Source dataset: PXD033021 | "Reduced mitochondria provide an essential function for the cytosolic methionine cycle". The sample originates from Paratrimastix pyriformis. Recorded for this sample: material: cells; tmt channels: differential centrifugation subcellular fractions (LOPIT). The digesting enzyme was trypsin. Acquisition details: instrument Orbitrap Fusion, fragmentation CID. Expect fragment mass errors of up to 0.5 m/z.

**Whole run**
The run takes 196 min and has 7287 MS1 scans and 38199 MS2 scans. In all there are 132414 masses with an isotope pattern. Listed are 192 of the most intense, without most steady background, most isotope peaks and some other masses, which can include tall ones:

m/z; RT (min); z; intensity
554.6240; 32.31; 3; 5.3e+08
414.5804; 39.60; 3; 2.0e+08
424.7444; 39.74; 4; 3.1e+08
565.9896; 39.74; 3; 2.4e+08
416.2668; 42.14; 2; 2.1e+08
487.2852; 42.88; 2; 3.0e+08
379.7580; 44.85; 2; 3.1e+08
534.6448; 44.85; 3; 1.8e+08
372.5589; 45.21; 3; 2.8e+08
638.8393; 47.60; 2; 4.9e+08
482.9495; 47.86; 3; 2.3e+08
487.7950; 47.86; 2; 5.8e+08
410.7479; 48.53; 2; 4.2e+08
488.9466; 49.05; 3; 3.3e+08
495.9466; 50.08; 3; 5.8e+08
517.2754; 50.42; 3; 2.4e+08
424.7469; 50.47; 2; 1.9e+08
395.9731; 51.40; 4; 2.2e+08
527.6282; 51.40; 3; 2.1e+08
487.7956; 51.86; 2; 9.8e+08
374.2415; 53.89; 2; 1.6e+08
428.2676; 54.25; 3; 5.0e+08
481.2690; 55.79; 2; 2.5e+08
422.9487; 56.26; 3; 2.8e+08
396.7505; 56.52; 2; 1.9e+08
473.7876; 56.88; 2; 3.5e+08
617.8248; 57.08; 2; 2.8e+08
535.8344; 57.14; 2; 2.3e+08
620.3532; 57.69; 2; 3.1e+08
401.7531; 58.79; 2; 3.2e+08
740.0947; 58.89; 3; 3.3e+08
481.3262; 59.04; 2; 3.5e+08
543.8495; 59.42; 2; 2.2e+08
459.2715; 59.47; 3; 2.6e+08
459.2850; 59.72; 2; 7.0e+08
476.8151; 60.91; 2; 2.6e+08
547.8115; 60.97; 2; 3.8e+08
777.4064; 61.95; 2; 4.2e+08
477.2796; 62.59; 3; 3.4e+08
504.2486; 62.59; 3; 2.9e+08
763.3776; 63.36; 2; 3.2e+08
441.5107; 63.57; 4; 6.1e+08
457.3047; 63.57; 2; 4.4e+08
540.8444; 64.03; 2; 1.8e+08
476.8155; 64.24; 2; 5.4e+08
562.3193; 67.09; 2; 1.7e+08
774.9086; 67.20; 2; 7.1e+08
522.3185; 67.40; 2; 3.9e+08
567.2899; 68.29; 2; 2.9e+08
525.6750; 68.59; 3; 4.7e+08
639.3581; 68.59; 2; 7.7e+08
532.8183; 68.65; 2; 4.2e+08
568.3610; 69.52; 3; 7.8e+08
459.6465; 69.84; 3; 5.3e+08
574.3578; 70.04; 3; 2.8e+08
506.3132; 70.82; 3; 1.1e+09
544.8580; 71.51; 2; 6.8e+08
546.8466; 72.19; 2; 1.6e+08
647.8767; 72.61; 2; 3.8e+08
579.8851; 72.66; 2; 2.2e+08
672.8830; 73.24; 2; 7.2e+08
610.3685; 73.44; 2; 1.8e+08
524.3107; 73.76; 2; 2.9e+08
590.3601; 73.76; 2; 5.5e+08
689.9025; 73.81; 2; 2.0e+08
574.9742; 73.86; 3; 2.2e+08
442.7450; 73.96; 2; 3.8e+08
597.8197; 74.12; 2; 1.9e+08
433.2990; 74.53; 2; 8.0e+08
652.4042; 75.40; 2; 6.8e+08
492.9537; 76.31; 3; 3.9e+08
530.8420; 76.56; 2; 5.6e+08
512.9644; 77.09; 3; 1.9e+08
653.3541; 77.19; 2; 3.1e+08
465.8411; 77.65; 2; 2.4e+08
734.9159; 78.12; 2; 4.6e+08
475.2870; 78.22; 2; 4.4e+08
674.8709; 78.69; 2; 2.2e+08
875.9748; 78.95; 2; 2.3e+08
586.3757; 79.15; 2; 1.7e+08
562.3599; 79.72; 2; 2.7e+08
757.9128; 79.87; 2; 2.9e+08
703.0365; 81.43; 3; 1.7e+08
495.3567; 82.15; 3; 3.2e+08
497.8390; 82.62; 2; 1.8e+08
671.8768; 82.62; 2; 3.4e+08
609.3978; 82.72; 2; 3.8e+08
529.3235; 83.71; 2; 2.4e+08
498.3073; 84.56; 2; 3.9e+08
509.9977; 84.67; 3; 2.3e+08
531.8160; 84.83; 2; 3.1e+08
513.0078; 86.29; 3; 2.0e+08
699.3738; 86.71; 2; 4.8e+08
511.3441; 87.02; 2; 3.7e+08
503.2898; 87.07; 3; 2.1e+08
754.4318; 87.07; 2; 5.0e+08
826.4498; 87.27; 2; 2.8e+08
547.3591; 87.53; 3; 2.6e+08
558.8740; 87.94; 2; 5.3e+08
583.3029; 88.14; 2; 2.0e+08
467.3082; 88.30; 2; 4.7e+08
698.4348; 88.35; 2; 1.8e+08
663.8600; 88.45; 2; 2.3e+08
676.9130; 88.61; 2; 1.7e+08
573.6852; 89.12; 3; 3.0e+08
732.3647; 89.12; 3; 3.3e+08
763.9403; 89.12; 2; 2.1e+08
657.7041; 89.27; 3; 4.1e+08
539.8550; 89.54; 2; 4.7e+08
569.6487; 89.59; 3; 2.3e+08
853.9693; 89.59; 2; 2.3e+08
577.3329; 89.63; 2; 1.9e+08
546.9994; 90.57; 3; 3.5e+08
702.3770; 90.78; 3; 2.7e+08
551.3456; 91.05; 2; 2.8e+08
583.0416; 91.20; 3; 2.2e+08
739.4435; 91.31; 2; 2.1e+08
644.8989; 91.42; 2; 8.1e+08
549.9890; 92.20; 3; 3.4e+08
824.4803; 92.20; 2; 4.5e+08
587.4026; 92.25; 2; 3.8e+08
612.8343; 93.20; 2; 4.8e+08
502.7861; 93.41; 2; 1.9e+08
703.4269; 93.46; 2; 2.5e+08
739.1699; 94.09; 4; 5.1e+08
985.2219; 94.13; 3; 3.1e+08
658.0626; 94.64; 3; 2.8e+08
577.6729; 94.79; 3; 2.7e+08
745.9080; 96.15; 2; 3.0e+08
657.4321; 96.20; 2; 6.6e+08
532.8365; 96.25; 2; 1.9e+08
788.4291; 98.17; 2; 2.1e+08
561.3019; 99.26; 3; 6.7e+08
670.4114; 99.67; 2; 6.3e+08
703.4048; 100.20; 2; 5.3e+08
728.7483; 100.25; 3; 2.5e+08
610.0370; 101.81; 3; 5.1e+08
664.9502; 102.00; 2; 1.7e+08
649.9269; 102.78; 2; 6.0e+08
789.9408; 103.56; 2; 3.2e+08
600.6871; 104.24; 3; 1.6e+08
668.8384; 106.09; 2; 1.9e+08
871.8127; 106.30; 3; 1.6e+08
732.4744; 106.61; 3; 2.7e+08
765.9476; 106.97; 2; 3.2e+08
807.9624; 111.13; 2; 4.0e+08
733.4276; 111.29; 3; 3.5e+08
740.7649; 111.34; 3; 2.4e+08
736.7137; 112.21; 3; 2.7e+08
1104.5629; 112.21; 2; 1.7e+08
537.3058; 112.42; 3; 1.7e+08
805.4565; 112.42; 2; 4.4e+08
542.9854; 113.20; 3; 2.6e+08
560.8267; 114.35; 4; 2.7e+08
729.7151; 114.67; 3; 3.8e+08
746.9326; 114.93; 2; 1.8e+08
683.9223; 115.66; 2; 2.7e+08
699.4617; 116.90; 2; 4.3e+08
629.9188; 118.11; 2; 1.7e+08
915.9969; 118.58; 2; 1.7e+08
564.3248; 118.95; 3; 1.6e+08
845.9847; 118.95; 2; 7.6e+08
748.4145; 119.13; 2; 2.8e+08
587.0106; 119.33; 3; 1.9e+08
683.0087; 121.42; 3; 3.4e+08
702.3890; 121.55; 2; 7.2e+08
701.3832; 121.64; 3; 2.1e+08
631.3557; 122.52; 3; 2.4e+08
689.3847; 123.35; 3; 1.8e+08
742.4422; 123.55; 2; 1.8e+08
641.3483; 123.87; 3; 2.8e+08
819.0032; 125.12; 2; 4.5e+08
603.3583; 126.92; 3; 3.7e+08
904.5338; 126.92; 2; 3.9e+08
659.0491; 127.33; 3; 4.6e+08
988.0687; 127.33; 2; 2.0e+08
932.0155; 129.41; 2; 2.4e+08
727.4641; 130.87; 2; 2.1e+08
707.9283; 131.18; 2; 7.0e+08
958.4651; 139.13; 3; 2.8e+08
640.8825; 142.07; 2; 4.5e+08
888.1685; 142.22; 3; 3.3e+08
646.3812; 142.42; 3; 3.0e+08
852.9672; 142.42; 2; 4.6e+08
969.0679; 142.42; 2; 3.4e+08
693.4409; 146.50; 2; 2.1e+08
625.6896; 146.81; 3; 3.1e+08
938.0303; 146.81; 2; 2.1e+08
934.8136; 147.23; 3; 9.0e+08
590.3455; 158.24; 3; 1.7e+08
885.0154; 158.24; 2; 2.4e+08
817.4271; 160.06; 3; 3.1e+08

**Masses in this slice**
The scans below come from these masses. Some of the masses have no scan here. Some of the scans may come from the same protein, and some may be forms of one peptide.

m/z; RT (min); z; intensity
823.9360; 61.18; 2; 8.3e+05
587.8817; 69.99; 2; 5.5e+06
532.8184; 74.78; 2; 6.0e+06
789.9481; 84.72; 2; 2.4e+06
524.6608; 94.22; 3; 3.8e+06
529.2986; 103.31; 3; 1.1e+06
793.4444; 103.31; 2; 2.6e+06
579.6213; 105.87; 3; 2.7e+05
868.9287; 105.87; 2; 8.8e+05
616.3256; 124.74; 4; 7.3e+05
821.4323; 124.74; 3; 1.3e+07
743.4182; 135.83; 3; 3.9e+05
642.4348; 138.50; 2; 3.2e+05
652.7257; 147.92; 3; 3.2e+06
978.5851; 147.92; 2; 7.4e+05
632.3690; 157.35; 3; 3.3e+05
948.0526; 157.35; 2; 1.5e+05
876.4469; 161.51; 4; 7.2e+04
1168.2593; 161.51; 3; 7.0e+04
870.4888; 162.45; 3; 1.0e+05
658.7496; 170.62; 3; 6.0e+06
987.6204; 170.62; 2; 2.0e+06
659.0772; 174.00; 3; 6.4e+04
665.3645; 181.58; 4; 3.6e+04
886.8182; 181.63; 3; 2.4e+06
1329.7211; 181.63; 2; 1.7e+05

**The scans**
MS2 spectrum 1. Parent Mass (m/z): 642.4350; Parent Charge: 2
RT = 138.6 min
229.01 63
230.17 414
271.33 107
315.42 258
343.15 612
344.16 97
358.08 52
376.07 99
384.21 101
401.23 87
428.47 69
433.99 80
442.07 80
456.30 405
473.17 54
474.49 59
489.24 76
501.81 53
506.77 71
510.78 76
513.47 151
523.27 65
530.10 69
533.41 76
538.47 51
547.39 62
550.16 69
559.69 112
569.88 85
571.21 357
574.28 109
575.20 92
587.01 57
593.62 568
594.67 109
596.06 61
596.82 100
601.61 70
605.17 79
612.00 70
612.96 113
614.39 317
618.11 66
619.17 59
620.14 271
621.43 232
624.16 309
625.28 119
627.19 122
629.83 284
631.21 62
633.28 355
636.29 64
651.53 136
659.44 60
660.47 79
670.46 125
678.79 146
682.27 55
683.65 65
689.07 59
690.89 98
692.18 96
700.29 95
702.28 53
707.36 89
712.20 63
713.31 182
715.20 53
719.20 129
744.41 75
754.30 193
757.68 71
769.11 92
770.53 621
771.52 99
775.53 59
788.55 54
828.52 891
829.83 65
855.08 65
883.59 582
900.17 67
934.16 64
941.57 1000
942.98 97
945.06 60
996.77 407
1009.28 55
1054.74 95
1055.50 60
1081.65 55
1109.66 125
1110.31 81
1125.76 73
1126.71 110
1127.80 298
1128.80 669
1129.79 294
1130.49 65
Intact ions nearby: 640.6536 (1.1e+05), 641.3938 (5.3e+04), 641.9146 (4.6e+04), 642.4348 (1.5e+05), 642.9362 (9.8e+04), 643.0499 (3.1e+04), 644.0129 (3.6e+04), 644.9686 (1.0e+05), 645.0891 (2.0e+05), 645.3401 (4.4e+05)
Ions assigned:
y(3) +LLR	401.23
y(5) +GI	571.21
y(6) +V	670.46
y(7) +T	771.52
y(8) +G	828.52
y(9) +L	941.57
b(1) +(tmt)-L	343.15
b(2) +L	456.30
b(3) +G	513.47
b(4) +T	614.39
b(6) +VG	770.53
b(7) +I	883.59
b(8) +L	996.77
b(9) +L	1109.66
y(3)-NH3	384.21
precursor-H2O^2+	633.28
First choice: (tmt)-LLGTVGILLR - 99%
From: F-box domain-containing protein (PAPYR_2008, A0ABQ8UQK3)

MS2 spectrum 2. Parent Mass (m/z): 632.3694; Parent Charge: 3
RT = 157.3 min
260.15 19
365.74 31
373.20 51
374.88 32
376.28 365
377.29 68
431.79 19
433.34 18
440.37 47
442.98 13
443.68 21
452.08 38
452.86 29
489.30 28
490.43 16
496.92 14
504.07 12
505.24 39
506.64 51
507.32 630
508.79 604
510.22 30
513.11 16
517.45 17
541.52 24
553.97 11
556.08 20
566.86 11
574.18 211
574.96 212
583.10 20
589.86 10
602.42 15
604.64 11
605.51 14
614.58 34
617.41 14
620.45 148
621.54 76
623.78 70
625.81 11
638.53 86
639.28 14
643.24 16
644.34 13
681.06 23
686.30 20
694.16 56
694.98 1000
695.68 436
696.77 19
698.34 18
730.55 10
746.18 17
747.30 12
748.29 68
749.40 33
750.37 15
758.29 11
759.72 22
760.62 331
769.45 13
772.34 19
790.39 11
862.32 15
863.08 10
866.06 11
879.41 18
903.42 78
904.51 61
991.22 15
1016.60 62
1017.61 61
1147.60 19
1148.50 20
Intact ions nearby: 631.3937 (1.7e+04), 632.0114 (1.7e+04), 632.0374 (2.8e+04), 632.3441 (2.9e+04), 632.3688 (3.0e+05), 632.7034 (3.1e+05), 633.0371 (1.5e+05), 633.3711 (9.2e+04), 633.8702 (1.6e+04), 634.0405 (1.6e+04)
Ions assigned:
y(1) +K(tmt)	376.28
y(2) +M	507.32
y(3) +L	620.45
y(4)^2+ +Q	374.88
y(5)^2+ +M	440.37
y(10)^2+	695.68
b(1) +(tmt)-F	377.29
b(2) +Q	505.24
b(6)	903.42
b(7) +L	1016.60
b(7)^2+	508.79
b(8)^2+ +M	574.18
b(10)^2+ +QL	694.98
b(11)^2+ +M	760.62
y(2)-H2O	489.30
b(9)^2+ or y(9)-H2O^2+	638.53
y(3) 13C	621.54
First choice: (tmt)-FQPSTILMQLMK(tmt) - 99%
From: B30.2/SPRY domain-containing protein (PAPYR_5405, A0ABQ8UJ90)

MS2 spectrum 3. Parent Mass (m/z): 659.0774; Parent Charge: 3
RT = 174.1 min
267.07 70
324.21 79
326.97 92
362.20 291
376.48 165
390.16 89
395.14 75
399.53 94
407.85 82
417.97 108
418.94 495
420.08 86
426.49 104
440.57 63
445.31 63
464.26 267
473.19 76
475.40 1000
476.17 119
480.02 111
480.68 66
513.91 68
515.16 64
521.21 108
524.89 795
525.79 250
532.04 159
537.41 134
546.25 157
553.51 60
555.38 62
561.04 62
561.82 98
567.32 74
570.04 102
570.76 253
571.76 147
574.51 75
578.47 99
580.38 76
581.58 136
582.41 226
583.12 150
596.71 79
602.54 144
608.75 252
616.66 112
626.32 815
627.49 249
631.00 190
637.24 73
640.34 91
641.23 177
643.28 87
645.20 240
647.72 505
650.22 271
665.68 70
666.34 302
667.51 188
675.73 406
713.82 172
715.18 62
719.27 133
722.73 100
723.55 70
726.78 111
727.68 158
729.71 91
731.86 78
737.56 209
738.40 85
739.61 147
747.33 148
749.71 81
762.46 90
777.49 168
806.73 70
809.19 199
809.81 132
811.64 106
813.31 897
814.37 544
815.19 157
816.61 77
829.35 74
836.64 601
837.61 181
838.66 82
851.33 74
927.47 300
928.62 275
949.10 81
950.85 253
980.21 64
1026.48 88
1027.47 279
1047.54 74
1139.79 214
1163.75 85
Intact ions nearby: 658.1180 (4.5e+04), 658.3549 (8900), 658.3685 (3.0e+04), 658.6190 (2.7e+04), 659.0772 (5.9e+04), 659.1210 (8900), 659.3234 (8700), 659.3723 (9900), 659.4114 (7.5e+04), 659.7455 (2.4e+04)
Ions assigned:
y(8)	927.47
y(8)^2+	464.26
y(9) +V	1026.48
y(9)^2+	513.91
y(10) +L	1139.79
y(12)^2+ +PI	675.73
y(13)^2+ +I	731.86
b(4)	626.32
b(6) +PI	836.64
b(6)^2+	418.94
b(7)^2+ +L	475.40
b(8)^2+ +V	524.89
b(9) +N(deam)	1163.75
b(9)^2+	582.41
b(10)^2+ +P	631.00
b(11)^2+ +A	666.34
b(4) 13C	627.49
b(6) 13C	837.61
First choice: (tmt)-LGLIPILVN(deam)PALLQDR - 45% or (tmt)-LGLIPILVNPALLQ(deam)DR - 40%
From: DNA-directed RNA polymerases I and III subunit RPAC1 (PAPYR_4274, A0ABQ8UMP2)

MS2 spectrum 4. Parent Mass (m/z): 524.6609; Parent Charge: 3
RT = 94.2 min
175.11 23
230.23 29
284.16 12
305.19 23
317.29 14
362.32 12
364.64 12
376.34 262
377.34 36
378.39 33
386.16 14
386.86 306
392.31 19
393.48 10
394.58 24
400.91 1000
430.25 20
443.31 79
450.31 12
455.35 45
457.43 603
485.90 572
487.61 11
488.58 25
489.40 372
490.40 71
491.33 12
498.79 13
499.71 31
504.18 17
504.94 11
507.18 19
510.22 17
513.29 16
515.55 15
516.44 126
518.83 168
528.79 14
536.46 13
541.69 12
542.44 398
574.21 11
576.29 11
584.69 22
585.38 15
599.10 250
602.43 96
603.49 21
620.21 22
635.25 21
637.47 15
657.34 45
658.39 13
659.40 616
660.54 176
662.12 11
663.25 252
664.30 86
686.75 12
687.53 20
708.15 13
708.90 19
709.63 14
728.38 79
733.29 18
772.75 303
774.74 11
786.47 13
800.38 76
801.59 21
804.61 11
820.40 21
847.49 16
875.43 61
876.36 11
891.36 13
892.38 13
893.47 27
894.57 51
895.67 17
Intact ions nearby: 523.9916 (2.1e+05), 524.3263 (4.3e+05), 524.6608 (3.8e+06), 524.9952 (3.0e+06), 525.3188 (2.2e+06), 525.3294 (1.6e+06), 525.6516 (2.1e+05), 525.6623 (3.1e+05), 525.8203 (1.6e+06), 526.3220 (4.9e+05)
Ions assigned:
y(1) +K(tmt)	376.34
y(2) +L	489.40
y(3) +I	602.43
y(4) +G	659.40
y(5) +L	772.75
y(5)^2+	386.86
y(6)^2+ +H	455.35
b(3) +(tmt)-ATN	516.44
b(4) +F	663.25
b(5) +H	800.38
b(5)^2+	400.91
b(6)^2+ +L	457.43
b(7)^2+ +G	485.90
b(8)^2+ +I	542.44
b(9)^2+ +L	599.10
precursor-H2O^3+	518.83
y(1) 13C	377.34
y(2) 13C	490.40
y(3) 13C	603.49
y(4) 13C	660.54
b(4) 13C	664.30
First choice: (tmt)-ATNFHLGILK(tmt) - 99%
From: Developmentally-regulated G-protein 3 (PAPYR_10559, A0ABQ8U8H5)

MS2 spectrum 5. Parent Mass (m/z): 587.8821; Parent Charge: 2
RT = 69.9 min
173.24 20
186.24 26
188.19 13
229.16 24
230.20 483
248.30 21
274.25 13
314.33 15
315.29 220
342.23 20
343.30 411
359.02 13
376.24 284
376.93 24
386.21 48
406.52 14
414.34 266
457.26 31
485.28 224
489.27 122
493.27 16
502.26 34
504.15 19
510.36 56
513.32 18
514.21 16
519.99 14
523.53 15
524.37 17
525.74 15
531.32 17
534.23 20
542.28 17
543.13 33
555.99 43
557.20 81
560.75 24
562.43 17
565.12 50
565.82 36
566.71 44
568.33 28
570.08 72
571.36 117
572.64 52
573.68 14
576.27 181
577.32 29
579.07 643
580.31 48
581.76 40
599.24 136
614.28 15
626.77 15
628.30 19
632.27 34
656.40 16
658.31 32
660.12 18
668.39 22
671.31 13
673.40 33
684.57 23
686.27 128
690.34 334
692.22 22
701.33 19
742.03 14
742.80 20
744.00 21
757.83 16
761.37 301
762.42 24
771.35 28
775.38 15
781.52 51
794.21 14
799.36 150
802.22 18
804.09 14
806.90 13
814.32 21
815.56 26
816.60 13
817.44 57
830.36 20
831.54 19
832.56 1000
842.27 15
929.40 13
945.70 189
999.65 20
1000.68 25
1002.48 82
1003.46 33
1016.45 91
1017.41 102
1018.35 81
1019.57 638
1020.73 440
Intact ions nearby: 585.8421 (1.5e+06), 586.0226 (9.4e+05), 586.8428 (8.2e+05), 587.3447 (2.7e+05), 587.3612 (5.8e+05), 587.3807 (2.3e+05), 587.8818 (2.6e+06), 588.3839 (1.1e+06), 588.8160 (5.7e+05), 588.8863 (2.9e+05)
Ions assigned:
y(1) +K(tmt)	376.24
y(2) +L	489.27
y(3) +S	576.27
y(4) +N	690.34
y(5) +A	761.37
y(6) +A	832.56
b(1) +(tmt)-I	343.30
b(2) +A	414.34
b(3) +A	485.28
b(4) +N	599.24
b(5) +S	686.27
b(6) +L	799.36
y(4)-NH3	673.40
y(6)-H2O	814.32
b(5)-H2O	668.39
b(6)-H2O	781.52
a(1)	315.29
a(2)	386.21
a(3)	457.26
a(5)	658.31
precursor-H2O^2+	579.07
y(3) 13C	577.32
y(5) 13C	762.42
First choice: (tmt)-IAANSLK(tmt) - 99%
From: Pre-mRNA processing factor 4 (PRP4)-like domain-containing protein (PAPYR_10437, A0ABQ8UBS9)

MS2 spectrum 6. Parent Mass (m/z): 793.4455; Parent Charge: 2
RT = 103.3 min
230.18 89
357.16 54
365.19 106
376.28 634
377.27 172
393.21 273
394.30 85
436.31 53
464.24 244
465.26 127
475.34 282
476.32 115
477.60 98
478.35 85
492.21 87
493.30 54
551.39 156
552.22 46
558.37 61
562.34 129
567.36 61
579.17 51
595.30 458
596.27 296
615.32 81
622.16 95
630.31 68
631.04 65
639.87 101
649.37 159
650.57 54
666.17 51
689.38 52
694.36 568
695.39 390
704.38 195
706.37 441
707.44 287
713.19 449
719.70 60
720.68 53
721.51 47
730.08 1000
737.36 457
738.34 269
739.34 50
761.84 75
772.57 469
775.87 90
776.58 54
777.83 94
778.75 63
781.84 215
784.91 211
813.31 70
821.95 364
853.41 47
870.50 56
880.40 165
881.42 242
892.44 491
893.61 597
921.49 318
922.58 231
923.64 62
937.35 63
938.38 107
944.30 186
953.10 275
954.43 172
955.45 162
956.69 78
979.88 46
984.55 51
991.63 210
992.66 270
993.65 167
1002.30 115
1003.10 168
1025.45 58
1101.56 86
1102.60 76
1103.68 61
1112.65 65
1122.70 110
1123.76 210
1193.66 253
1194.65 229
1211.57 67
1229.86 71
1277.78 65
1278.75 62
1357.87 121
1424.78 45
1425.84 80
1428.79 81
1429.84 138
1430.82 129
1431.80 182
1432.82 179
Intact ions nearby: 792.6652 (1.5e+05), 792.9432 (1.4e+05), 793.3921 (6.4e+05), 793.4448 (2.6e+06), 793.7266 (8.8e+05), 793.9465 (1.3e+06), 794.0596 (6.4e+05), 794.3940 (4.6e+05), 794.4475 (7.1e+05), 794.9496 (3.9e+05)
Ions assigned:
y(1) +K(tmt)	376.28
y(2) +V	475.34
y(3) +S	562.34
y(4) +S	649.37
y(5) +G	706.37
y(6) +W	892.44
y(7) +V	991.63
y(8) +M	1122.70
y(9) +A	1193.66
b(1) +(tmt)-Y	393.21
b(2) +A	464.24
b(3) +M	595.30
b(4) +V	694.36
b(5) +W	880.40
b(6) +G	937.35
y(5)-NH3	689.38
a(1)	365.19
a(2)	436.31
a(3)	567.36
y(1) 13C	377.27
b(1) 13C	394.30
y(2) 13C	476.32
y(4) 13C	650.57
y(9) 13C	1194.65
First choice: (tmt)-YAMVWGSSVK(tmt) - 99%
From: Developmentally-regulated G-protein 3 (PAPYR_10559, A0ABQ8U8H5)

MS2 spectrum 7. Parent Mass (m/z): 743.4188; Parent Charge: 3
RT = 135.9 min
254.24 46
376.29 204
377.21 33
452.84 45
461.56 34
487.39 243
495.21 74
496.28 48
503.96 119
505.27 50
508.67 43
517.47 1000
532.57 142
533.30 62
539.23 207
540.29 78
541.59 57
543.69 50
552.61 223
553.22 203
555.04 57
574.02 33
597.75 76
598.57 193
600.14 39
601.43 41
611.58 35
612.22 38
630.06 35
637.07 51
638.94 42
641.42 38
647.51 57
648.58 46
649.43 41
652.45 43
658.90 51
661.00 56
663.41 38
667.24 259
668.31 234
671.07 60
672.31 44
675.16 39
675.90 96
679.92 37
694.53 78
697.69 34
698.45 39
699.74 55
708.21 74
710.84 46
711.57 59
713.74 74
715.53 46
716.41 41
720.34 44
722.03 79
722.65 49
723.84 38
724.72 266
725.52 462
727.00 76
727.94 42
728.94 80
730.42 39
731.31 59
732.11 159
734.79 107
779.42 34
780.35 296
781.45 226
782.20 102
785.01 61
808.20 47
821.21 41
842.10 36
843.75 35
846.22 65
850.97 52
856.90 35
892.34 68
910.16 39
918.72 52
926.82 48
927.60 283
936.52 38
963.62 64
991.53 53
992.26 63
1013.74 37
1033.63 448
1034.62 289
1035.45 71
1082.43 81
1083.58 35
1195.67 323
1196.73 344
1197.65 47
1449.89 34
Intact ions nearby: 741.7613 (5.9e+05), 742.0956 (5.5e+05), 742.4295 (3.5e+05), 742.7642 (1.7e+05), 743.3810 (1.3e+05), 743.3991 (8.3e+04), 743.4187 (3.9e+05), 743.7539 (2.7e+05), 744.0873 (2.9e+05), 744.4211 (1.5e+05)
Ions assigned:
y(1) +K(tmt)	376.29
y(2) +Y	539.23
y(3) +Q	667.24
y(4) +I	780.35
y(6) +GV	936.52
y(7) +P	1033.63
y(7)^2+	517.47
b(4)	708.21
b(7) +LTC(cam)	1082.43
b(8) +I	1195.67
b(8)^2+	598.57
b(11)^2+ +PGV	724.72
b(7)-H2O^2+	532.57
y(1) 13C	377.21
y(2) 13C	540.29
y(7) 13C	1034.62
b(7) 13C	1083.58
First choice: (tmt)-EFTTLTC(cam)IPGVIQYK(tmt) - 99%
From: Developmentally-regulated G-protein 3 (PAPYR_10559, A0ABQ8U8H5)

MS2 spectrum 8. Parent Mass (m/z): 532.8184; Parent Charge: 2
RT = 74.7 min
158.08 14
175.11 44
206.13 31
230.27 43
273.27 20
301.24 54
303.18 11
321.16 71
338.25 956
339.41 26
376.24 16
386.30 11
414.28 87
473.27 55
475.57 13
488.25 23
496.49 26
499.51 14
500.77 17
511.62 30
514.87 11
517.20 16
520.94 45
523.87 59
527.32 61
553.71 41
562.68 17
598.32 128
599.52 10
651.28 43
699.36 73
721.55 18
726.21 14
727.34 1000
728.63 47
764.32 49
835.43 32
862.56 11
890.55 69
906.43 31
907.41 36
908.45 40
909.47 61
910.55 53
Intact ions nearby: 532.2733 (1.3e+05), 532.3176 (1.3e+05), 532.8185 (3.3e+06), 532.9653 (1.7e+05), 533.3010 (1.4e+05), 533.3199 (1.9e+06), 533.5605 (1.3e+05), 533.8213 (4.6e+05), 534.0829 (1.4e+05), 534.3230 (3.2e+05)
Ions assigned:
y(1) +R	175.11
y(2) +Y	338.25
y(5) +LAE	651.28
y(6) +I	764.32
b(1) +(tmt)-A	301.24
b(2) +I	414.28
b(3) +L	527.32
b(4) +A	598.32
b(5) +E	727.34
b(6) +Y	890.55
y(2)-NH3	321.16
a(5)	699.36
precursor-H2O^2+	523.87
First choice: (tmt)-AILAEYR - 99%
From: Developmentally-regulated G-protein 3 (PAPYR_10559, A0ABQ8U8H5)

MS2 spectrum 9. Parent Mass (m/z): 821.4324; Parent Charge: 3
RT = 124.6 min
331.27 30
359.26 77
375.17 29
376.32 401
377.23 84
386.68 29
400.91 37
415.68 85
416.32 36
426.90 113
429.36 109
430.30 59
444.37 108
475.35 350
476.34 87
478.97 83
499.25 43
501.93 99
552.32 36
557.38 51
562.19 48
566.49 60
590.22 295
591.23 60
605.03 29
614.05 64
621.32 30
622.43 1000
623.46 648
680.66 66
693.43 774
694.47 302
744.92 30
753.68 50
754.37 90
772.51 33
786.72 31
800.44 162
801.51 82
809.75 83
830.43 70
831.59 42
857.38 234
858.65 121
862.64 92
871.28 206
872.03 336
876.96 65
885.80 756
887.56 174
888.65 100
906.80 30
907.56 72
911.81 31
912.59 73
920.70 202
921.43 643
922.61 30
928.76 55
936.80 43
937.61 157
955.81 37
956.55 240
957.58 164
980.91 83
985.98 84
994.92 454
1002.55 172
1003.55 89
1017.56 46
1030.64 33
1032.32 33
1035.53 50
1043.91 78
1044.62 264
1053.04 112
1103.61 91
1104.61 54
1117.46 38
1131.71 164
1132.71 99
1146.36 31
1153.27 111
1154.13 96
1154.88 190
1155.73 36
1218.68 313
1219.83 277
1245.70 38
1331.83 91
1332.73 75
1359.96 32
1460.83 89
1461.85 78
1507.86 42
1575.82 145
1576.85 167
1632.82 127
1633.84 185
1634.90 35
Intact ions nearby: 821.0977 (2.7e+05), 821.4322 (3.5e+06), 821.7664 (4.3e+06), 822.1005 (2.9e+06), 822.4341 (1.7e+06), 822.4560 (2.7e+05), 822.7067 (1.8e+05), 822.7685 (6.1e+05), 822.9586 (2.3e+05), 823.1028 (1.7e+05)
Ions assigned:
y(1) +K(tmt)	376.32
y(2) +V	475.35
y(3) +F	622.43
y(4) +A	693.43
y(5) +H	830.43
y(6) +G	887.56
y(6)^2+	444.37
y(7) +D	1002.55
y(7)^2+	501.93
y(8) +E	1131.71
y(8)^2+	566.49
y(11)^2+ +FDI	754.37
y(17)^2+	1053.04
b(2) +(tmt)-EA	430.30
b(3) +C(cam)	590.22
b(5) +PL	800.44
b(6) +G	857.38
b(6)^2+	429.36
b(7) +V	956.55
b(7)^2+	478.97
b(8) +F	1103.61
b(9) +D	1218.68
b(10) +I	1331.83
b(11) +E	1460.83
b(12) +D	1575.82
b(13) +G	1632.82
b(14)^2+ +H	885.80
b(15)^2+ +A	921.43
b(16)^2+ +F	994.92
y(11)-H2O^2+	744.92
a(1)	331.27
y(9)^3+ or y(5)^2+	415.68
y(1) 13C	377.23
y(2) 13C	476.34
b(3) 13C	591.23
y(4) 13C	694.47
b(5) 13C	801.51
y(5) 13C	831.59
b(7) 13C	957.58
y(7) 13C	1003.55
b(8) 13C	1104.61
y(8) 13C	1132.71
b(9) 13C	1219.83
b(10) 13C	1332.73
b(11) 13C	1461.85
b(12) 13C	1576.85
First choice: (tmt)-EAC(cam)PLGVFDIEDGHAFVK(tmt) - 99%
From: DNA-directed RNA polymerases I and III subunit RPAC1 (PAPYR_4274, A0ABQ8UMP2)

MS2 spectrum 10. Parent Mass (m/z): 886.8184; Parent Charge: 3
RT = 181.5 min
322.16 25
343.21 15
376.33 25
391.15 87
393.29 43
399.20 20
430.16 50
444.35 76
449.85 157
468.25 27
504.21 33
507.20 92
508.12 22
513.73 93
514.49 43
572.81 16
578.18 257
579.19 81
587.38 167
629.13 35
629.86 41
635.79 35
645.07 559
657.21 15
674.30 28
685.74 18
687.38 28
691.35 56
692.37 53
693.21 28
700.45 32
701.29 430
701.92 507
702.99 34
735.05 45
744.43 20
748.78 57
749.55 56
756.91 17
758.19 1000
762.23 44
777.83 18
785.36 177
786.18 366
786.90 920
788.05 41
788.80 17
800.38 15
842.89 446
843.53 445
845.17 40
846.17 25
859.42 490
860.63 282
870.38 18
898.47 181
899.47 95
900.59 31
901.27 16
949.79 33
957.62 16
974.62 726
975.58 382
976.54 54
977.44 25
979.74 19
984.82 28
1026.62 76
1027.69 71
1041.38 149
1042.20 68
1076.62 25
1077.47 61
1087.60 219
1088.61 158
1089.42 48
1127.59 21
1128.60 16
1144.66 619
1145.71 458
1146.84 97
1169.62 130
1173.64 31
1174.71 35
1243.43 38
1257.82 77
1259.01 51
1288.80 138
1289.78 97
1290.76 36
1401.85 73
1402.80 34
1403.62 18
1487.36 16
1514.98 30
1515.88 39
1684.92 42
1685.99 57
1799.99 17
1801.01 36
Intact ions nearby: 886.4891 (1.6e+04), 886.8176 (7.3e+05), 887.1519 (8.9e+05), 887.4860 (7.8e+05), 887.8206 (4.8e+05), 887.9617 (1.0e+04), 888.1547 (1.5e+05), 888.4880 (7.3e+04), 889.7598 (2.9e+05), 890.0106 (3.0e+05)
Ions assigned:
y(2) +FR	322.16
y(3) +A	393.29
y(4) +N	507.20
y(5) +A	578.18
y(6) +I	691.35
y(7) +A	762.23
y(8) +P	859.42
y(9) +D	974.62
y(10) +I	1087.60
y(11) +G	1144.66
y(12) +I	1257.82
b(1) +(tmt)-L	343.21
b(2) +T	444.35
b(5) +PDE	785.36
b(6) +I	898.47
b(6)^2+	449.85
b(7) +Q	1026.62
b(7)^2+	513.73
b(8) +F	1173.64
b(8)^2+	587.38
b(9) +D	1288.80
b(9)^2+	645.07
b(10) +L	1401.85
b(11) +I	1514.98
b(11)^2+	758.19
b(12)^2+ +G	786.90
b(13) +I	1684.92
b(13)^2+	842.89
b(14) +D	1799.99
b(17)^2+ +PAI	1041.38
b(18)^2+ +A	1076.62
b(20)^2+ +NA	1169.62
y(6)-NH3	674.30
y(7)-H2O	744.43
y(11)-NH3	1127.59
y(4) 13C	508.12
y(5) 13C	579.19
b(6) 13C	899.47
y(9) 13C	975.58
y(10) 13C	1088.61
y(11)-NH3 13C	1128.60
y(11) 13C	1145.71
y(12) 13C	1259.01
b(9) 13C	1289.78
b(10) 13C	1402.80
First choice: (tmt)-LTPDEIQFDLIGIDPAIANAFR - 99%
From: DNA-directed RNA polymerases I and III subunit RPAC1 (PAPYR_4274, A0ABQ8UMP2)

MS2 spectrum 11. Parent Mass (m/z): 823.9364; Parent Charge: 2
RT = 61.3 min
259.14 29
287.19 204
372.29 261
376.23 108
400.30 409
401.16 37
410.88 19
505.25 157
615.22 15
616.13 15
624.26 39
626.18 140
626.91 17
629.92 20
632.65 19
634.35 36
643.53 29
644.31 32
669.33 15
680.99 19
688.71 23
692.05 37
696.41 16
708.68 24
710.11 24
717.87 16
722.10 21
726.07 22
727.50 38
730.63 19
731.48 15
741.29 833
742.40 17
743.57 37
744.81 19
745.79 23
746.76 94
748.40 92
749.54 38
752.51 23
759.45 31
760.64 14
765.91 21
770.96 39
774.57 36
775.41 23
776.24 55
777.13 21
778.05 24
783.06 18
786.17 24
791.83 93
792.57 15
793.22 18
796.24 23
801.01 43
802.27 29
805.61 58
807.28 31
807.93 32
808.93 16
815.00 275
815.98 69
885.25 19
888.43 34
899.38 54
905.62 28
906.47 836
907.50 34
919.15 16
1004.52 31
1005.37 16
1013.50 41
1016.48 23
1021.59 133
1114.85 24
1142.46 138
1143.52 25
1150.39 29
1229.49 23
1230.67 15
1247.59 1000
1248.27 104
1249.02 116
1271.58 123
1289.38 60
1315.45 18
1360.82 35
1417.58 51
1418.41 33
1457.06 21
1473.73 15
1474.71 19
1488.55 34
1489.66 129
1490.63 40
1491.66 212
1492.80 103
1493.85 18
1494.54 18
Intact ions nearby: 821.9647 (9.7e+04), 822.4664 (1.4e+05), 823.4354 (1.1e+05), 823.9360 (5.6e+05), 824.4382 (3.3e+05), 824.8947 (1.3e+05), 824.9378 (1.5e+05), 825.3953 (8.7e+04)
Ions assigned:
y(1) +K(tmt)	376.23
y(2) +E	505.25
y(3) +E	634.35
y(4) +N	748.40
y(6) +SA	906.47
y(7) +D	1021.59
y(9) +PE	1247.59
y(9)^2+	624.26
y(10) +I	1360.82
b(1) +(tmt)-G	287.19
b(2) +I	400.30
b(4) +PE	626.18
b(5) +D	741.29
b(7) +SA	899.38
b(8) +N	1013.50
b(9) +E	1142.46
b(10) +E	1271.58
y(6)-H2O	888.43
y(7)-NH3	1004.52
y(9)-H2O	1229.49
a(1)	259.14
a(2)	372.29
precursor-H2O^2+	815.00
b(2) 13C	401.16
b(5) 13C	742.40
y(4) 13C	749.54
y(6) 13C	907.50
y(7)-NH3 13C	1005.37
b(9) 13C	1143.52
y(9)-H2O 13C	1230.67
First choice: (tmt)-GIPEDSANEEK(tmt) - 99%
From: DNA-directed RNA polymerases I and III subunit RPAC1 (PAPYR_4274, A0ABQ8UMP2)

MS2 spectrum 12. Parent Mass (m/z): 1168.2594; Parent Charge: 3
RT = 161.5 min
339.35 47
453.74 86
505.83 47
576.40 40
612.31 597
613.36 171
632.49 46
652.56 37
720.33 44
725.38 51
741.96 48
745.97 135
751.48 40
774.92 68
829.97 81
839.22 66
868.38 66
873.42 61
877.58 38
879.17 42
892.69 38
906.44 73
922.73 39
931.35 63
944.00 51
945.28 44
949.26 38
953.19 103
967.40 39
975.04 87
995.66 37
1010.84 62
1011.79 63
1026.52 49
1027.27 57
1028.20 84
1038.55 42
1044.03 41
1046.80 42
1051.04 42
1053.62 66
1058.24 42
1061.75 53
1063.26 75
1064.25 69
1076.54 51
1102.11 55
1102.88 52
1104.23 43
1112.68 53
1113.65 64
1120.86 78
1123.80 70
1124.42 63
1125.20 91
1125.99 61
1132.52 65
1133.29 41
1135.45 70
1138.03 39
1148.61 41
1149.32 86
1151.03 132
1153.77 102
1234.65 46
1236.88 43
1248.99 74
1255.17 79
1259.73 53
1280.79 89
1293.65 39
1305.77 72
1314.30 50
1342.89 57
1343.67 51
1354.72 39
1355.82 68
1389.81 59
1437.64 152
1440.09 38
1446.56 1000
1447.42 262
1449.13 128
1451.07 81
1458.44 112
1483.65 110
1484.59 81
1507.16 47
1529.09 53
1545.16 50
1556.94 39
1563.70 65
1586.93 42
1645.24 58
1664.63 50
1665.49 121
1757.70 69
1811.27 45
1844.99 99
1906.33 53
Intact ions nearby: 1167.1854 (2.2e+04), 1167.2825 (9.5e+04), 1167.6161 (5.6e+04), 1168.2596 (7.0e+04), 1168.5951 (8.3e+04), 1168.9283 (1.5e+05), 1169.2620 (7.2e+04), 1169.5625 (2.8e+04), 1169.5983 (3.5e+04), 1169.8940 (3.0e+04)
Ions assigned:
y(5)	612.31
y(6) +I	725.38
y(9) +AQN	1038.55
y(11) +LE	1280.79
y(13)^2+ +PL	745.97
y(15)^2+ +PA	829.97
y(20)^2+	1148.61
y(23)^2+ +SWD	1342.89
b(6)	906.44
b(6)^2+	453.74
b(9) +WDF	1354.72
b(10) +E	1483.65
b(12) +NC(cam)	1757.70
b(13) +S	1844.99
b(22)^2+	1389.81
b(23)^2+ +I	1446.56
b(23)-H2O^2+ or b(23)-NH3^2+	1437.64
y(5) 13C	613.36
b(10) 13C	1484.59
First choice: (tmt)-NYLQASWDFENC(cam)SPAPLLEAQNIPQLVR - 99%
From: B30.2/SPRY domain-containing protein (PAPYR_5405, A0ABQ8UJ90)

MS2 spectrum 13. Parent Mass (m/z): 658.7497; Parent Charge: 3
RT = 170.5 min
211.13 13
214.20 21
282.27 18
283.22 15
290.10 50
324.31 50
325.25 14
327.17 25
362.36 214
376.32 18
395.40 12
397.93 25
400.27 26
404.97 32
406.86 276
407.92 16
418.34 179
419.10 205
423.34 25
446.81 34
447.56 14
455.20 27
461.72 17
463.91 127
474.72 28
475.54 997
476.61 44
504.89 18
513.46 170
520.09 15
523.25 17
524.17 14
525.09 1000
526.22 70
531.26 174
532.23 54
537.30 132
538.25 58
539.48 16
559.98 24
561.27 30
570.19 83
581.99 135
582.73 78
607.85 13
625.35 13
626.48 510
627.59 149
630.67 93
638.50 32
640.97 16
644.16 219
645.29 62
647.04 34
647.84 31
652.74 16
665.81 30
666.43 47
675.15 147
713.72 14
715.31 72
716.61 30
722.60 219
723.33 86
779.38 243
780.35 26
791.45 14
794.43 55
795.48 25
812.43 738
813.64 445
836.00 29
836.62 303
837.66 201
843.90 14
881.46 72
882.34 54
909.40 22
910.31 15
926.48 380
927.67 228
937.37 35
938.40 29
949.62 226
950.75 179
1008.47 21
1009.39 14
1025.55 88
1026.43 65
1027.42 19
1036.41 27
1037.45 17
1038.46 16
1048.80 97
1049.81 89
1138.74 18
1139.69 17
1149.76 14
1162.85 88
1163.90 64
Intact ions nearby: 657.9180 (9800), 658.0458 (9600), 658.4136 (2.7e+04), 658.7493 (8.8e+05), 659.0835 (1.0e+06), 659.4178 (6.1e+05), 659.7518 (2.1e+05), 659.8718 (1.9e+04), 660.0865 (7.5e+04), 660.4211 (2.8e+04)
Ions assigned:
y(2) +DR	290.10
y(3) +Q	418.34
y(4) +L	531.26
y(5) +L	644.16
y(6) +A	715.31
y(7) +P	812.43
y(7)^2+	406.86
y(8) +N	926.48
y(8)^2+	463.91
y(9) +V	1025.55
y(10)^2+ +L	570.19
y(12)^2+ +PI	675.15
b(2) +(tmt)-LG	400.27
b(5) +LIP	723.33
b(5)^2+	362.36
b(6) +I	836.62
b(7) +L	949.62
b(7)^2+	475.54
b(8) +V	1048.80
b(8)^2+	525.09
b(9) +N	1162.85
b(9)^2+	581.99
b(10)^2+ +P	630.67
y(7)-H2O	794.43
y(9)^2+ or b(3)	513.46
b(4) or y(11)^2+	626.48
b(12)^2+ or y(13)-H2O^2+	722.60
y(4) 13C	532.23
y(5) 13C	645.29
b(6) 13C	837.66
y(8) 13C	927.67
y(9) 13C	1026.43
b(9) 13C	1163.90
First choice: (tmt)-LGLIPILVNPALLQDR - 99%
From: DNA-directed RNA polymerases I and III subunit RPAC1 (PAPYR_4274, A0ABQ8UMP2)

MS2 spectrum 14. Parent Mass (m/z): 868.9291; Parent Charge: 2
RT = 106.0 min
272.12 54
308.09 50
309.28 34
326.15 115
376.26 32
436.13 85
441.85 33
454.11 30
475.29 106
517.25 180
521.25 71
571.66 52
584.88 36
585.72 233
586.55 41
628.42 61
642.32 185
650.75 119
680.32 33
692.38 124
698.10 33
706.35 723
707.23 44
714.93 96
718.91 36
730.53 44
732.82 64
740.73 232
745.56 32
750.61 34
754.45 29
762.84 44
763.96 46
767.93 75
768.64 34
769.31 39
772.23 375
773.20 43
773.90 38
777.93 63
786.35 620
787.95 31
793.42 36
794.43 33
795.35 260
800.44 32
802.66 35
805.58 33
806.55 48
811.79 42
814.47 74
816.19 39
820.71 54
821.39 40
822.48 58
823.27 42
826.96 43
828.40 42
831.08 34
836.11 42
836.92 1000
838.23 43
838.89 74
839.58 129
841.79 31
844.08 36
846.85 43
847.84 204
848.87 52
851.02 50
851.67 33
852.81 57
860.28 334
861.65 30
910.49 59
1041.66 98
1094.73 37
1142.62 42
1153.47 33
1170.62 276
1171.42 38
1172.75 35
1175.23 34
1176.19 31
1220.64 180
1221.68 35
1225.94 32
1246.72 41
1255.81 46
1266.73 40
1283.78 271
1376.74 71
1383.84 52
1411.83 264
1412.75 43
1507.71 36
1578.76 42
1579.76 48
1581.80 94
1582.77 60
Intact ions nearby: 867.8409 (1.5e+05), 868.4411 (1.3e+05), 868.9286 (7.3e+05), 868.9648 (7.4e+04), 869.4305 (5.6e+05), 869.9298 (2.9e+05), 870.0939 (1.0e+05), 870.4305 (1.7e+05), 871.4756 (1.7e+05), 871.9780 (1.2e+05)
Ions assigned:
y(2) +C(cam)F	326.15
y(10)	1220.64
y(11) +R	1376.74
b(2) +(tmt)-MR	517.25
b(5) +PPQ	839.58
b(6) +A	910.49
b(7) +M	1041.66
b(8) +E	1170.62
b(9) +L	1283.78
b(10) +Q	1411.83
b(10)^2+	706.35
b(11)^2+ +C(cam)	786.35
y(3)-H2O	436.13
b(5)-NH3	822.48
b(9)-NH3	1266.73
a(9)	1255.81
a(10)	1383.84
precursor-H2O^2+	860.28
y(10) 13C	1221.68
b(10) 13C	1412.75
First choice: (tmt)-MRPPQAMELQC(cam)F - 99%
From: DNA-directed RNA polymerases I and III subunit RPAC1 (PAPYR_4274, A0ABQ8UMP2)

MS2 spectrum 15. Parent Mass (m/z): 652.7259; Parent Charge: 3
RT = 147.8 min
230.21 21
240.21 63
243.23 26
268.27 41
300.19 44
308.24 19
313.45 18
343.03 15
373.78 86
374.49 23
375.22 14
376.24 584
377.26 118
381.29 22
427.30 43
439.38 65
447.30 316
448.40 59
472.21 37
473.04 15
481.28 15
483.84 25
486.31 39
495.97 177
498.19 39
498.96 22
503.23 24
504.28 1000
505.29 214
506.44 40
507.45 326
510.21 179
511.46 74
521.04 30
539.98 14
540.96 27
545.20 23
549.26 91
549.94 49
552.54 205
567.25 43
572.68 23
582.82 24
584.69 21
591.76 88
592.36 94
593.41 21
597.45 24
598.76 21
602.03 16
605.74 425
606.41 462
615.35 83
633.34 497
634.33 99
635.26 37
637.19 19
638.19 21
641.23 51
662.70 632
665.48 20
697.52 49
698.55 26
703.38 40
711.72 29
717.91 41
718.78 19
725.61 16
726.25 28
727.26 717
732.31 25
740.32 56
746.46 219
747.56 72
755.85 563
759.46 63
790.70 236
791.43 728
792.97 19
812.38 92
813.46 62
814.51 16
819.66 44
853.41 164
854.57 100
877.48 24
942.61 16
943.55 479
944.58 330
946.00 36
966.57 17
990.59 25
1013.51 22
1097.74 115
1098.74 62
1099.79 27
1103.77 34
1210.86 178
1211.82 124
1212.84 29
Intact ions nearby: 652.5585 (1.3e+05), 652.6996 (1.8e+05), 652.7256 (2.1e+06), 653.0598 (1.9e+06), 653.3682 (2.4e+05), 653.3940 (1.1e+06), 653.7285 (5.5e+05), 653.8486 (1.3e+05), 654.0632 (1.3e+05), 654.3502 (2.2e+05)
Ions assigned:
y(1) +K(tmt)	376.24
y(2) +A	447.30
y(3) +G	504.28
y(4) +E	633.34
y(5) +I	746.46
y(5)^2+	373.78
y(8)^2+ +PGI	507.45
b(4)	697.52
b(5) +D	812.38
b(6) +M	943.55
b(8) +PG	1097.74
b(8)^2+	549.26
b(9)^2+ +I	605.74
b(10)^2+ +I	662.70
b(11)^2+ +E	727.26
b(12)^2+ +G	755.85
b(13)^2+ +A	791.43
y(3)-H2O	486.31
y(4)-H2O	615.35
y(1) 13C	377.26
y(2) 13C	448.40
y(3) 13C	505.29
y(4) 13C	634.33
b(4) 13C	698.55
y(5) 13C	747.56
b(5) 13C	813.46
b(6) 13C	944.58
b(8) 13C	1098.74
First choice: (tmt)-IQLLDMPGIIEGAK(tmt) - 99%
From: Developmentally-regulated G-protein 3 (PAPYR_10559, A0ABQ8U8H5)

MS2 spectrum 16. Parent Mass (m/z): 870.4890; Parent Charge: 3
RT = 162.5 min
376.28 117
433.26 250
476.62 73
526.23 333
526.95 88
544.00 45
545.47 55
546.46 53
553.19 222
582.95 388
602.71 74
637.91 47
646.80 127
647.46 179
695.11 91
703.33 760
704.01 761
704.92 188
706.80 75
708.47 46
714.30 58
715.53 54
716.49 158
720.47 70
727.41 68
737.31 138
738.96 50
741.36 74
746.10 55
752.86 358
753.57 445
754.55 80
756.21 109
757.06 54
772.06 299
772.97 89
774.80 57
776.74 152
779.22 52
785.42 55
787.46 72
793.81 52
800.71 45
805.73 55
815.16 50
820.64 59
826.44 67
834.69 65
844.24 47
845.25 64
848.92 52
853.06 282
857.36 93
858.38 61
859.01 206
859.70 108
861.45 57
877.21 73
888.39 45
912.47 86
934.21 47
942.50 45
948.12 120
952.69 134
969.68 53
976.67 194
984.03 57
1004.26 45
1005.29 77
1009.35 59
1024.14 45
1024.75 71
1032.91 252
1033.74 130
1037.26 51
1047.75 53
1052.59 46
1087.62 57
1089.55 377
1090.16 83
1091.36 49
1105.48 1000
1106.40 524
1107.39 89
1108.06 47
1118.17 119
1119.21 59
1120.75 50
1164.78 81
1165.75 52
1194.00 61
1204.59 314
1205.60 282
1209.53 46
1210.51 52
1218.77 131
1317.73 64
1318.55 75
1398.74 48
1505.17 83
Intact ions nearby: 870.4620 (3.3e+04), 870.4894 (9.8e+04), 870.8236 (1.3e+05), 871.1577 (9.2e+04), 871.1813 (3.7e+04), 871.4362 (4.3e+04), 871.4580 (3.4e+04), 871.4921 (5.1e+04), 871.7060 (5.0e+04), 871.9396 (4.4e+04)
Ions assigned:
y(7)	861.45
y(9) +PF	1105.48
y(9)^2+	553.19
y(10) +V	1204.59
y(11) +I	1317.73
b(8)	952.69
b(10) +VL	1164.78
b(10)^2+	582.95
b(11)^2+ +Q	646.80
b(12)^2+ +I	703.33
b(13) +V	1505.17
b(13)^2+	752.86
y(9) 13C	1106.40
b(10) 13C	1165.75
y(10) 13C	1205.60
First choice: (tmt)-AAILGTPVVLQIVPFDQDDNVR - 90%
From: Uncharacterized protein (PAPYR_5291, A0ABQ8UK32)

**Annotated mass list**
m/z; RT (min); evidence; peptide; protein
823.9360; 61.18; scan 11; (tmt)-GIPEDSANEEK(tmt); DNA-directed RNA polymerases I and III subunit RPAC1 (A0ABQ8UMP2)
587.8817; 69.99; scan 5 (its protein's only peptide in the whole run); (tmt)-IAANSLK(tmt); Pre-mRNA processing factor 4 (PRP4)-like domain-containing protein (A0ABQ8UBS9) (rests on one peptide)
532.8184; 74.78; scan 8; (tmt)-AILAEYR; Developmentally-regulated G-protein 3 (A0ABQ8U8H5)
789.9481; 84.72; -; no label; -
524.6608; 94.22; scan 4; (tmt)-ATNFHLGILK(tmt); Developmentally-regulated G-protein 3 (A0ABQ8U8H5)
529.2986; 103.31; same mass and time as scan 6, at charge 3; (tmt)-YAMVWGSSVK(tmt); Developmentally-regulated G-protein 3 (A0ABQ8U8H5)
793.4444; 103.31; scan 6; (tmt)-YAMVWGSSVK(tmt); Developmentally-regulated G-protein 3 (A0ABQ8U8H5)
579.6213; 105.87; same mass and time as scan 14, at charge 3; (tmt)-MRPPQAMELQC(cam)F; DNA-directed RNA polymerases I and III subunit RPAC1 (A0ABQ8UMP2)
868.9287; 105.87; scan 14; (tmt)-MRPPQAMELQC(cam)F; DNA-directed RNA polymerases I and III subunit RPAC1 (A0ABQ8UMP2)
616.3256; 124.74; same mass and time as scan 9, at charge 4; (tmt)-EAC(cam)PLGVFDIEDGHAFVK(tmt); DNA-directed RNA polymerases I and III subunit RPAC1 (A0ABQ8UMP2)
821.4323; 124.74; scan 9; (tmt)-EAC(cam)PLGVFDIEDGHAFVK(tmt); DNA-directed RNA polymerases I and III subunit RPAC1 (A0ABQ8UMP2)
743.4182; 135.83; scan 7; (tmt)-EFTTLTC(cam)IPGVIQYK(tmt); Developmentally-regulated G-protein 3 (A0ABQ8U8H5)
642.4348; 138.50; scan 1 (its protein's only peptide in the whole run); (tmt)-LLGTVGILLR; F-box domain-containing protein (A0ABQ8UQK3) (rests on one peptide)
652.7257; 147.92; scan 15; (tmt)-IQLLDMPGIIEGAK(tmt); Developmentally-regulated G-protein 3 (A0ABQ8U8H5)
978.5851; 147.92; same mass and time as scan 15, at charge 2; (tmt)-IQLLDMPGIIEGAK(tmt); Developmentally-regulated G-protein 3 (A0ABQ8U8H5)
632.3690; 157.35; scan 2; (tmt)-FQPSTILMQLMK(tmt); B30.2/SPRY domain-containing protein (A0ABQ8UJ90)
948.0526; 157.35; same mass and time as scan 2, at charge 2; (tmt)-FQPSTILMQLMK(tmt); B30.2/SPRY domain-containing protein (A0ABQ8UJ90)
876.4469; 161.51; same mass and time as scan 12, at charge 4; (tmt)-NYLQASWDFENC(cam)SPAPLLEAQNIPQLVR; B30.2/SPRY domain-containing protein (A0ABQ8UJ90)
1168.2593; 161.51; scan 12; (tmt)-NYLQASWDFENC(cam)SPAPLLEAQNIPQLVR; B30.2/SPRY domain-containing protein (A0ABQ8UJ90)
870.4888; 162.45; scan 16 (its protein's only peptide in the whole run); (tmt)-AAILGTPVVLQIVPFDQDDNVR; Uncharacterized protein (A0ABQ8UK32) (rests on one peptide)
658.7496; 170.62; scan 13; (tmt)-LGLIPILVNPALLQDR; DNA-directed RNA polymerases I and III subunit RPAC1 (A0ABQ8UMP2)
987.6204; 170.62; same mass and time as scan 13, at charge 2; (tmt)-LGLIPILVNPALLQDR; DNA-directed RNA polymerases I and III subunit RPAC1 (A0ABQ8UMP2)
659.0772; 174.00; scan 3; (tmt)-LGLIPILVN(deam)PALLQDR (site uncertain); DNA-directed RNA polymerases I and III subunit RPAC1 (A0ABQ8UMP2)
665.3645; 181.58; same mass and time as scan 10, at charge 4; (tmt)-LTPDEIQFDLIGIDPAIANAFR; DNA-directed RNA polymerases I and III subunit RPAC1 (A0ABQ8UMP2)
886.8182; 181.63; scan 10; (tmt)-LTPDEIQFDLIGIDPAIANAFR; DNA-directed RNA polymerases I and III subunit RPAC1 (A0ABQ8UMP2)
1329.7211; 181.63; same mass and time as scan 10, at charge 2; (tmt)-LTPDEIQFDLIGIDPAIANAFR; DNA-directed RNA polymerases I and III subunit RPAC1 (A0ABQ8UMP2)

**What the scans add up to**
- Scans 2 and 12: 2 peptides of B30.2/SPRY domain-containing protein (PAPYR_5405, A0ABQ8UJ90). These scans cover residues 64-91 and 275-286 of its 331 residues.
- Scans 3, 9, 10, 11, 13 and 14: 5 peptides of DNA-directed RNA polymerases I and III subunit RPAC1 (PAPYR_4274, A0ABQ8UMP2). These scans cover residues 60-81, 114-129, 154-164, 204-215 and 257-274 of its 352 residues.
- Scans 4, 6, 7, 8 and 15: 5 peptides of Developmentally-regulated G-protein 3 (PAPYR_10559, A0ABQ8U8H5). These scans cover residues 22-31, 96-110, 114-127, 208-214 and 336-345 of its 369 residues.